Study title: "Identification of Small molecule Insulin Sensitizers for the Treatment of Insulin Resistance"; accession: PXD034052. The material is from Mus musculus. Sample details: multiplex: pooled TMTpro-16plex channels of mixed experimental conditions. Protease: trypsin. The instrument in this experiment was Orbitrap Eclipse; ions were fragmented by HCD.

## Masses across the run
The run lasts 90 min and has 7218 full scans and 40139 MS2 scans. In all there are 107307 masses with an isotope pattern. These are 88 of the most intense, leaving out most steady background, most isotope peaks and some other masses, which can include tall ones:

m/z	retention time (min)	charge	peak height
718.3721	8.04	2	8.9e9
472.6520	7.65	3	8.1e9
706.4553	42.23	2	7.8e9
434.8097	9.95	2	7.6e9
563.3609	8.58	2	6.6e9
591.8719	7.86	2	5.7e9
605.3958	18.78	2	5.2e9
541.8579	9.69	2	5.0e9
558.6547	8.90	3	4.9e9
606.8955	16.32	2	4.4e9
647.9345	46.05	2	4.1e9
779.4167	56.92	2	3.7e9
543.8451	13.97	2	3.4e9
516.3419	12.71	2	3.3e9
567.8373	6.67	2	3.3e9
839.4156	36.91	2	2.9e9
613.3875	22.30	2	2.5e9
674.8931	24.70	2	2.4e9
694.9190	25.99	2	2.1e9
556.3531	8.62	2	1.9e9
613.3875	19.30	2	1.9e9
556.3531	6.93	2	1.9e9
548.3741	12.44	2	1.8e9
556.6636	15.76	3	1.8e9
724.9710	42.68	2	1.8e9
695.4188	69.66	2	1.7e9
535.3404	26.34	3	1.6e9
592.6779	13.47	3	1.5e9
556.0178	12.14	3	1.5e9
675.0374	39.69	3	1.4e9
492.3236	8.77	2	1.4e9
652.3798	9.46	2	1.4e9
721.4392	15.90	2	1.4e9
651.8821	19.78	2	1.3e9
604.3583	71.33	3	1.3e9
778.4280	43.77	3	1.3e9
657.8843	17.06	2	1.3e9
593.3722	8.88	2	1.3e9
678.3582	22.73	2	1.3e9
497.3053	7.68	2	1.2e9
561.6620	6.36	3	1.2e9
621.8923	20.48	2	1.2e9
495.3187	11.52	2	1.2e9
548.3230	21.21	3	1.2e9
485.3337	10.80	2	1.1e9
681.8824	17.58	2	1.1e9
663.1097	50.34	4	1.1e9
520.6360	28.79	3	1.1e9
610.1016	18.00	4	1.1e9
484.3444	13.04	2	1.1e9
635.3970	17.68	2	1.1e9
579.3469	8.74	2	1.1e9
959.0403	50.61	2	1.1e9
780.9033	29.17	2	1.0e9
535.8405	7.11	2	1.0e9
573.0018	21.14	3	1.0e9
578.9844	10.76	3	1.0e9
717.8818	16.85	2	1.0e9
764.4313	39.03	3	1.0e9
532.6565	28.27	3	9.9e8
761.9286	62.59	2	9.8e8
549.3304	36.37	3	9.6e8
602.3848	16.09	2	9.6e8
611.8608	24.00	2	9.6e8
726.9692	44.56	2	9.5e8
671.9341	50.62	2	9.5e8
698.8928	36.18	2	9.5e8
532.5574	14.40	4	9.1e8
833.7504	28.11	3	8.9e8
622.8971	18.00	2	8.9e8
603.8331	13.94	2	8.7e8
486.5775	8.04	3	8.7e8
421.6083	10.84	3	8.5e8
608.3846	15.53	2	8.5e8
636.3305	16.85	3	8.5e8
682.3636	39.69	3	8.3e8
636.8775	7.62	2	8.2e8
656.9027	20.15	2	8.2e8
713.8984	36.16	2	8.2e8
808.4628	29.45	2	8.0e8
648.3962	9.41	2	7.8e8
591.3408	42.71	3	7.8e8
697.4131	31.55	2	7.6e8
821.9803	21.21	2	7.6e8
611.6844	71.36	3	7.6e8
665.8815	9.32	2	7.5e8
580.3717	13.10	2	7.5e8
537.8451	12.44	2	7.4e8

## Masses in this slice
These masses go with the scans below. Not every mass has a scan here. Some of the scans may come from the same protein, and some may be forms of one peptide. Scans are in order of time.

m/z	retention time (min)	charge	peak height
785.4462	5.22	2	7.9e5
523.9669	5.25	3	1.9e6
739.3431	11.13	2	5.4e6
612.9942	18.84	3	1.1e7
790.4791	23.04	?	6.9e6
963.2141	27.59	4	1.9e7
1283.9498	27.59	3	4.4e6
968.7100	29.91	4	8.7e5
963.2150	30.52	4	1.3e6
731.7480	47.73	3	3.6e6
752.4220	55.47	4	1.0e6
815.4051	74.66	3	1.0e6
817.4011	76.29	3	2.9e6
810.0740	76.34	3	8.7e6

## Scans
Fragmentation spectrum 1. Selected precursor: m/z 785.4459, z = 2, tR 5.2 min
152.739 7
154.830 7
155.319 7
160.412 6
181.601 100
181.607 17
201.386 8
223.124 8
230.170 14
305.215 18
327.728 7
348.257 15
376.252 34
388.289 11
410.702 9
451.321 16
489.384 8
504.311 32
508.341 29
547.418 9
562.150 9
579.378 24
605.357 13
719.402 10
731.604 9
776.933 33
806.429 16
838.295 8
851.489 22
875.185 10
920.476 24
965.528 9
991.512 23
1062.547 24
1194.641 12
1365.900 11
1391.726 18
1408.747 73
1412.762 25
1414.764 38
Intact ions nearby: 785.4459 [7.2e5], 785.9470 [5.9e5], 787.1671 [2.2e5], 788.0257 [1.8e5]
Annotation:
mz,ion
451.32,y1 +K[+304.2071]
508.34,y2 +G
579.38,y3 +A
851.49,y6 +SNA
965.53,y7 +N
1194.64,y9 +QT
376.25,b1 +[+304.2071]-A
504.31,b2 +Q
605.36,b3 +T
719.40,b4 +N
806.43,b5 +S
920.48,b6 +N
991.51,b7 +A
1062.55,b8 +A
348.26,a1
776.93,prec-NH3 2+
305.22,intact tag
Top candidate: [+304.2071]-AQTNSNAAGK[+304.2071]
P(correct): 0.99
From: SERPINE1 mRNA-binding protein 1 (Serbp1, Q9CY58)

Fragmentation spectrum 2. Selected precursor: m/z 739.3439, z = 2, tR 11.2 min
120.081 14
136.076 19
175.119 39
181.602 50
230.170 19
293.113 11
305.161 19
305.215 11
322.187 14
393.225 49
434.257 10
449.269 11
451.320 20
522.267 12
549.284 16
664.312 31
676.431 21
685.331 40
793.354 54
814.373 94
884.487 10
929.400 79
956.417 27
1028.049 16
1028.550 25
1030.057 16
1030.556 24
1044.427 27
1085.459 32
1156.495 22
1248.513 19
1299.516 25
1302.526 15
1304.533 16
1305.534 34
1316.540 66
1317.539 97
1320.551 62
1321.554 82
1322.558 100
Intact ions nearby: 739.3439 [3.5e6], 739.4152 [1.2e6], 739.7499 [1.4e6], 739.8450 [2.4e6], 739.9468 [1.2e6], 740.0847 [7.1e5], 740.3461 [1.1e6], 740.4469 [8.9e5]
Annotation:
mz,ion
175.12,y1 +R
322.19,y2 +F
393.23,y3 +A
522.27,y4 +E
685.33,y5 +Y
814.37,y6 +E
929.40,y7 +D
1044.43,y8 +D
434.26,b1 +[+304.2071]-E
549.28,b2 +D
664.31,b3 +D
793.35,b4 +E
956.42,b5 +Y
1085.46,b6 +E
1156.50,b7 +A
305.16,y2-NH3
293.11,EY internal
120.08,F immonium
136.08,Y immonium
305.22,intact tag
Top candidate: [+304.2071]-EDDEYEAFR
P(correct): 0.99
From: SURP and G-patch domain-containing protein 1 (Sugp1, Q8CH02)

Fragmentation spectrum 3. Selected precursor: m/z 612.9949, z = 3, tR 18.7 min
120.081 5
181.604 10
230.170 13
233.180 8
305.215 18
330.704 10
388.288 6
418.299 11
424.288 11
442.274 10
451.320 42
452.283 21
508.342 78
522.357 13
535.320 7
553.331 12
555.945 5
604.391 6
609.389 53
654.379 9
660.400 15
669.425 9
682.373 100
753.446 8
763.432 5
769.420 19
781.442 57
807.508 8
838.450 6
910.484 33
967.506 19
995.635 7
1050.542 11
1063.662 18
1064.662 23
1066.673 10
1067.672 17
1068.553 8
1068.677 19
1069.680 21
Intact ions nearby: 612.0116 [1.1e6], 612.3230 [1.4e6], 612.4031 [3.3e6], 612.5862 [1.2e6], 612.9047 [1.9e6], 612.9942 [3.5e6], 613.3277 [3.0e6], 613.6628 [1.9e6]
Annotation:
mz,ion
451.32,y1 +K[+304.2071]
508.34,y2 +G
609.39,y3 +T
769.42,y4 +C[+57.0215]
452.28,b1 +[+304.2071]-F
553.33,b2 +T
682.37,b3 +E
781.44,b4 +V
910.48,b5 +E
967.51,b6 +G
1068.55,b7 +T
535.32,b2-H2O
763.43,b4-H2O
1050.54,b7-H2O
424.29,a1
654.38,a3
753.45,a4
120.08,F immonium
305.22,intact tag
Top candidate: [+304.2071]-FTEVEGTC[+57.0215]TGK[+304.2071]
P(correct): 0.99
From: DNA-directed RNA polymerase II subunit RPB7 (Polr2g, P62488)

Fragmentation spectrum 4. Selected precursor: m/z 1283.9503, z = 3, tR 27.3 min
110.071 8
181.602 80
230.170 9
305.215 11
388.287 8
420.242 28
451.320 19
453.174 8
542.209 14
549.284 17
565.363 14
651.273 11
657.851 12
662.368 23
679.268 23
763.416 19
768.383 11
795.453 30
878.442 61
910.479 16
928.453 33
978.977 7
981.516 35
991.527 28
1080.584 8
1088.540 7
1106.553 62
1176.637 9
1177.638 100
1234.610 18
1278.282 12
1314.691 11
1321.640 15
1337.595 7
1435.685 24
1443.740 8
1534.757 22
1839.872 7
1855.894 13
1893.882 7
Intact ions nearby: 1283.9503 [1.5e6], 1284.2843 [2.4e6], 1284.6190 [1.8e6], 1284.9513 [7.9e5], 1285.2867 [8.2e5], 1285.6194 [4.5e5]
Annotation:
mz,ion
451.32,y1 +K[+304.2071]
565.36,y2 +N
795.45,y4 +TE
910.48,y5 +D
981.52,y6 +A
1080.58,y7 +V
1177.64,y8 +P
1314.69,y9 +H
657.85,y9 2+
1443.74,y10 +E
1855.89,y14
928.45,y14 2+
978.98,y15 2+ +T
420.24,b1 +[+304.2071]-D
549.28,b2 +E
662.37,b3 +L
763.42,b4 +T
878.44,b5 +D
991.53,b6 +L
1106.55,b7 +D
1234.61,b8 +Q
1321.64,b9 +S
1435.69,b10 +N
1534.76,b11 +V
1893.88,b14 +TEE
1088.54,b7-H2O
1278.28,prec-NH3 3+
453.17,GEEH internal
542.21,PEGEE internal
679.27,PEGEEH internal
110.07,H immonium
305.22,intact tag
Top candidate: [+304.2071]-DELTDLDQSNVTEETPEGEEHPVADTENK[+304.2071]
P(correct): 0.99
From: a variant or close relative of SERPINE1 mRNA-binding protein 1 (Serbp1, Q9CY58)

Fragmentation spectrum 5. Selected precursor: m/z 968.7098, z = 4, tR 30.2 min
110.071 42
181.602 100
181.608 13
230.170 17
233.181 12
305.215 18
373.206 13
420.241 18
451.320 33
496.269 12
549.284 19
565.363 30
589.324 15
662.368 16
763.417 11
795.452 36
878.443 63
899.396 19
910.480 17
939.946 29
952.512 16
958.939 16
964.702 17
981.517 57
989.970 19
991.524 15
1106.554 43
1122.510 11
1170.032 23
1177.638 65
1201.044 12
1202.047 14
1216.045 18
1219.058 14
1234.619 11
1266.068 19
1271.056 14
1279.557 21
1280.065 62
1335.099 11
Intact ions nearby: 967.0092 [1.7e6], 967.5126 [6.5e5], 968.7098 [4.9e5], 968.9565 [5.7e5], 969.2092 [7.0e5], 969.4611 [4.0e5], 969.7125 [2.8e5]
Against scan 4, the neutral mass is about 21.98 Da heavier. Shared peaks include that scan's b7, b8, y1, y2, y4, y5, y6 and y8. Shifted by that mass, divided by the ion's charge: that scan's y15 2+ to 989.97.
Annotation:
mz,ion
451.32,y1 +K[+304.2071]
565.36,y2 +N
795.45,y4 +TE
910.48,y5 +D
981.52,y6 +A
1177.64,y8 +PV
589.32,y8 2+
989.97,y15 2+
1219.06,y19 2+
420.24,b1 +[+304.2071]-D
549.28,b2 +E
662.37,b3 +L
763.42,b4 +T
878.44,b5 +D
991.52,b6 +L
1106.55,b7 +D
1234.62,b8 +Q
110.07,H immonium
305.22,intact tag
Top candidate: [+304.2071]-DELTDLDQSNVTEETPEGEEHPVADTENK[+304.2071] + a sodium ion in place of a proton (+21.982 Da) (site open)
P(correct): 0.90
From: a variant or close relative of SERPINE1 mRNA-binding protein 1 (Serbp1, Q9CY58)

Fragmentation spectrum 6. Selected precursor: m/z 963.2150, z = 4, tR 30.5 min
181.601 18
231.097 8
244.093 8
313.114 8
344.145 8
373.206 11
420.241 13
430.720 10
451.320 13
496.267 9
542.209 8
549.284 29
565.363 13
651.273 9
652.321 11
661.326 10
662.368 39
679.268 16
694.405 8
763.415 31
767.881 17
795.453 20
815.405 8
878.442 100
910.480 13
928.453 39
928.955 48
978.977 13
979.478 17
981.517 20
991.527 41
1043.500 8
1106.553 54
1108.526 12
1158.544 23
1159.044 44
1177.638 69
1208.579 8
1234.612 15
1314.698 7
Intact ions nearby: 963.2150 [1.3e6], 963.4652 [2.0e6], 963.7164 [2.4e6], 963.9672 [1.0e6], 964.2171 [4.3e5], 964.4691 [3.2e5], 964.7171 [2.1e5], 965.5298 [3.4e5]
The same neutral mass as scan 4, in a different charge state, but 3 min later. Shared peaks include that scan's y2, y4, y5, y6, y8, y9, y14 2+ and y15 2+.
Annotation:
mz,ion
451.32,y1 +K[+304.2071]
565.36,y2 +N
694.41,y3 +E
795.45,y4 +T
910.48,y5 +D
981.52,y6 +A
1177.64,y8 +PV
1314.70,y9 +H
815.41,y12 2+ +GEE
928.45,y14 2+ +PE
978.98,y15 2+ +T
1043.50,y16 2+ +E
1158.54,y18 2+ +TE
420.24,b1 +[+304.2071]-D
549.28,b2 +E
662.37,b3 +L
763.42,b4 +T
878.44,b5 +D
991.53,b6 +L
1106.55,b7 +D
1234.61,b8 +Q
231.10,TE internal
244.09,DQ internal
344.15,DLD internal
542.21,PEGEE internal
679.27,PEGEEH internal
928.96,y14 2+ M+1
979.48,y15 2+ M+1
1159.04,y18 2+ M+1
Top candidate: [+304.2071]-DELTDLDQSNVTEETPEGEEHPVADTENK[+304.2071]
P(correct): 0.99
From: a variant or close relative of SERPINE1 mRNA-binding protein 1 (Serbp1, Q9CY58)

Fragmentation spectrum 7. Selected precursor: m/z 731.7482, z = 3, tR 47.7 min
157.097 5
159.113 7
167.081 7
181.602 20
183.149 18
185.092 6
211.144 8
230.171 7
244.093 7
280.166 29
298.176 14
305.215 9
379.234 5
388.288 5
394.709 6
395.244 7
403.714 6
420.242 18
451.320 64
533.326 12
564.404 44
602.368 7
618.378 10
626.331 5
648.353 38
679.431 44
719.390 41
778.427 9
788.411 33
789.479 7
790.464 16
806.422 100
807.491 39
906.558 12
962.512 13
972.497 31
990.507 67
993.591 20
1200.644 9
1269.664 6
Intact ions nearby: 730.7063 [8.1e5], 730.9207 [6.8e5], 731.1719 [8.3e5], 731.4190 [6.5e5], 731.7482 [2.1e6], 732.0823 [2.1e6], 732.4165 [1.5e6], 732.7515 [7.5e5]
Annotation:
mz,ion
451.32,y1 +K[+304.2071]
564.40,y2 +L
679.43,y3 +D
807.49,y4 +Q
906.56,y5 +V
993.59,y6 +S
602.37,y8 2+ +PL
420.24,b1 +[+304.2071]-D
533.33,b2 +I
648.35,b3 +D
719.39,b4 +A
806.42,b5 +S
990.51,b7 +PS
1200.64,b9 +PL
789.48,y4-H2O
790.46,y4-NH3
395.24,y4-H2O 2+
788.41,b5-H2O
972.50,b7-H2O
1269.66,b10-H2O
778.43,a5
962.51,a7
157.10,SP-CO internal
167.08,SP-H2O internal
183.15,PL-CO internal
185.09,SP internal
211.14,PL internal
244.09,QD internal
280.17,SPL-H2O internal
298.18,SPL internal
305.22,intact tag
Top candidate: [+304.2071]-DIDASPSPLSVQDLK[+304.2071]
P(correct): 0.99
From: SURP and G-patch domain-containing protein 1 (Sugp1, Q8CH02)

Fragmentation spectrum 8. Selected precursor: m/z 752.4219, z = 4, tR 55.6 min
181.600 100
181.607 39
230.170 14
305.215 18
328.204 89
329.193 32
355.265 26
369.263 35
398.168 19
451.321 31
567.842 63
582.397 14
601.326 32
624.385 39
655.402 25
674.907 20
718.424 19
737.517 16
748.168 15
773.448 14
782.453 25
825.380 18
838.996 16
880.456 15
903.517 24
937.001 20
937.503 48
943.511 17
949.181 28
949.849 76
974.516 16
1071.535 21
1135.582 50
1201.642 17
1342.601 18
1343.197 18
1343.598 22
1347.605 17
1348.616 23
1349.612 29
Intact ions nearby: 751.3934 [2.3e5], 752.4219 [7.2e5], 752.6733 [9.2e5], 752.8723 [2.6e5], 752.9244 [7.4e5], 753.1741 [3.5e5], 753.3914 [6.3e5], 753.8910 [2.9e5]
Annotation:
mz,ion
329.19,y3 +PGR
655.40,y6 +LGR
328.20,y6 2+
974.52,y9 +FGD
1201.64,y11 +IN
601.33,y11 2+
880.46,y16 2+
937.00,y17 2+ +I
1135.58,y21 2+
737.52,b1 +[+304.2071]-K[+304.2071]
369.26,b1 2+
567.84,b5 2+
624.39,b6 2+ +I
674.91,b7 2+ +T
718.42,b8 2+ +S
782.45,b9 2+ +Q
839.00,b10 2+ +L
903.52,b11 2+ +E
1071.54,y10-NH3
773.45,b9-H2O 2+
748.17,prec-NH3 4+
398.17,PAND internal
305.22,intact tag
Top candidate: [+304.2071]-K[+304.2071]PANDITSQLEINFGDLGRPGR
P(correct): 0.99
From: SERPINE1 mRNA-binding protein 1 (Serbp1, Q9CY58)

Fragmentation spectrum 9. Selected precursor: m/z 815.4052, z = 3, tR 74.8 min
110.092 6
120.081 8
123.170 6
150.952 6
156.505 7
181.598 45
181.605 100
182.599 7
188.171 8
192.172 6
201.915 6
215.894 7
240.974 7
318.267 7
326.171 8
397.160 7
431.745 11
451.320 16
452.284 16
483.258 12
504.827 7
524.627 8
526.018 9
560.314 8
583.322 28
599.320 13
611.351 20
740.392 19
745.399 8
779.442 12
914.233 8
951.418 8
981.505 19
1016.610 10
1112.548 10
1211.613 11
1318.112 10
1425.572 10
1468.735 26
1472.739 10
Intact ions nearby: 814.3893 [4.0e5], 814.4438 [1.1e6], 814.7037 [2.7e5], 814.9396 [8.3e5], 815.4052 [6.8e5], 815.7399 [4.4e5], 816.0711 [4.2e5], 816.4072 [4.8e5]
Annotation:
mz,ion
451.32,y1 +K[+304.2071]
611.35,y2 +C[+57.0215]
740.39,y3 +E
452.28,b1 +[+304.2071]-F
583.32,b2 +M
779.44,b4 +PV
1112.55,b7 +EGM[+15.9949]
1211.61,b8 +V
326.17,PVE internal
120.08,F immonium
Top candidate: [+304.2071]-FMPVEGM[+15.9949]VFC[+57.0215]SVEC[+57.0215]K[+304.2071]
P(correct): 0.85
Also possible: [+304.2071]-FM[+15.9949]PVEGMVFC[+57.0215]SVEC[+57.0215]K[+304.2071] (0.15)
From: Testin (Tes, Q921W7)

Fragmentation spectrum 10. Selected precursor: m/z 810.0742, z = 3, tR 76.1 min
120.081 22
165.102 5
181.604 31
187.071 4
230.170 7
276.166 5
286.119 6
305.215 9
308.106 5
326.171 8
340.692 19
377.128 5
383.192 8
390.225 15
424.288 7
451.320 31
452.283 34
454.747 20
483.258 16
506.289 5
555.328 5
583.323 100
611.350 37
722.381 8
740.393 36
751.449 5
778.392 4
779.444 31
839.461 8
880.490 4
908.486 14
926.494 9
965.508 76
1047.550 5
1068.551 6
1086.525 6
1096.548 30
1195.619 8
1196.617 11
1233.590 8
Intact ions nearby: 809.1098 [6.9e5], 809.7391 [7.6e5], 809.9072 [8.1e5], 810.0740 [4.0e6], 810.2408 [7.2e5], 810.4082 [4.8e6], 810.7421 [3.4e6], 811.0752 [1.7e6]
Against scan 9, this peptide measures about 15.99 Da lighter. Recurring here: scan 9's b1, b2, b4, y1, y2 and y3. Moved by the same mass: scan 9's b7 to 1096.55, b8 to 1195.62.
Annotation:
mz,ion
451.32,y1 +K[+304.2071]
611.35,y2 +C[+57.0215]
740.39,y3 +E
839.46,y4 +V
926.49,y5 +S
1086.53,y6 +C[+57.0215]
1233.59,y7 +F
452.28,b1 +[+304.2071]-F
583.32,b2 +M
779.44,b4 +PV
908.49,b5 +E
965.51,b6 +G
1096.55,b7 +M
1195.62,b8 +V
722.38,y3-H2O
454.75,y5-H2O 2+
424.29,a1
555.33,a2
751.45,a4
880.49,a5
1068.55,a7
187.07,EG internal
308.11,FC[+57.0215] internal
326.17,PVE internal
383.19,PVEG internal
120.08,F immonium
305.22,intact tag
1196.62,b8 M+1
Top candidate: [+304.2071]-FMPVEGMVFC[+57.0215]SVEC[+57.0215]K[+304.2071]
P(correct): 0.99
From: Testin (Tes, Q921W7)

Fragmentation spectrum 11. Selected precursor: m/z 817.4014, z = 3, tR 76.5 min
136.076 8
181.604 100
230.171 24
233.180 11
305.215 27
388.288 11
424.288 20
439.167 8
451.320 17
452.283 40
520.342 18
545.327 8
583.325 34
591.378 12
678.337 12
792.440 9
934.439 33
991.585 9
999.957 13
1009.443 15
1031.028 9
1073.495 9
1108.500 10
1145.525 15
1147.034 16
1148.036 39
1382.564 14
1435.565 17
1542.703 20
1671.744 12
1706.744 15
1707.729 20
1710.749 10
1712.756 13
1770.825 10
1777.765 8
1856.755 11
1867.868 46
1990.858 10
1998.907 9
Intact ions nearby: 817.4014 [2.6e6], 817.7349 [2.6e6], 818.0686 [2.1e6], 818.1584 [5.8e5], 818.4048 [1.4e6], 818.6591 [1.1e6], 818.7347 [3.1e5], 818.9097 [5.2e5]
Compared with scan 10, this peptide measures about 21.98 Da heavier. Recurring here: that scan's b1, b2 and y1. Shifted by that mass: scan 10's y6 to 1108.50.
Annotation:
mz,ion
451.32,y1 +K[+304.2071]
1108.50,y6
1542.70,y10
1671.74,y11 +E
1770.83,y12 +V
1867.87,y13 +P
934.44,y13 2+
1998.91,y14 +M
999.96,y14 2+
452.28,b1 +[+304.2071]-F
583.33,b2 +M
424.29,a1
305.22,intact tag
Top candidate: [+304.2071]-FMPVEGMVFC[+57.0215]SVEC[+57.0215]K[+304.2071], carrying a sodium ion in place of a proton (+21.982 Da) at an undetermined site
P(correct): 0.90
From: Testin (Tes, Q921W7)

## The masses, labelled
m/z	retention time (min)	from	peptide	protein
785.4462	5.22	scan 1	[+304.2071]-AQTNSNAAGK[+304.2071]	Serbp1
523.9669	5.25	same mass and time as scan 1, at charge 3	[+304.2071]-AQTNSNAAGK[+304.2071]	Serbp1
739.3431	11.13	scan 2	[+304.2071]-EDDEYEAFR	Sugp1
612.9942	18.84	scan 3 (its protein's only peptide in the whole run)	[+304.2071]-FTEVEGTC[+57.0215]TGK[+304.2071]	Polr2g (rests on one peptide)
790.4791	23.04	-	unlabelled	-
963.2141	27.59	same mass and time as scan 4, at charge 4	[+304.2071]-DELTDLDQSNVTEETPEGEEHPVADTENK[+304.2071]	a variant or close relative of Serbp1
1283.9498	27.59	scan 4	[+304.2071]-DELTDLDQSNVTEETPEGEEHPVADTENK[+304.2071]	a variant or close relative of Serbp1
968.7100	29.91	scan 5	[+304.2071]-DELTDLDQSNVTEETPEGEEHPVADTENK[+304.2071] and a sodium ion in place of a proton (+21.982 Da), position not fixed by the fragments	a variant or close relative of Serbp1
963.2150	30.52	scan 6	[+304.2071]-DELTDLDQSNVTEETPEGEEHPVADTENK[+304.2071]	a variant or close relative of Serbp1
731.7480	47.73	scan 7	[+304.2071]-DIDASPSPLSVQDLK[+304.2071]	Sugp1
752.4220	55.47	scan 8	[+304.2071]-K[+304.2071]PANDITSQLEINFGDLGRPGR	Serbp1
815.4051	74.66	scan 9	[+304.2071]-FMPVEGM[+15.9949]VFC[+57.0215]SVEC[+57.0215]K[+304.2071] (site uncertain)	Tes
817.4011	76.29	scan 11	[+304.2071]-FMPVEGMVFC[+57.0215]SVEC[+57.0215]K[+304.2071] plus a sodium ion in place of a proton (+21.982 Da), site not determined	Tes
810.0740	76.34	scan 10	[+304.2071]-FMPVEGMVFC[+57.0215]SVEC[+57.0215]K[+304.2071]	Tes

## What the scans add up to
- Scans 1, 4, 5, 6 and 8: 3 peptides of SERPINE1 mRNA-binding protein 1 (Serbp1, Q9CY58) or of its close relatives.
- Scans 2 and 7: 2 peptides of SURP and G-patch domain-containing protein 1 (Sugp1, Q8CH02). These scans cover residues 403-417 and 613-621 of its 643 residues.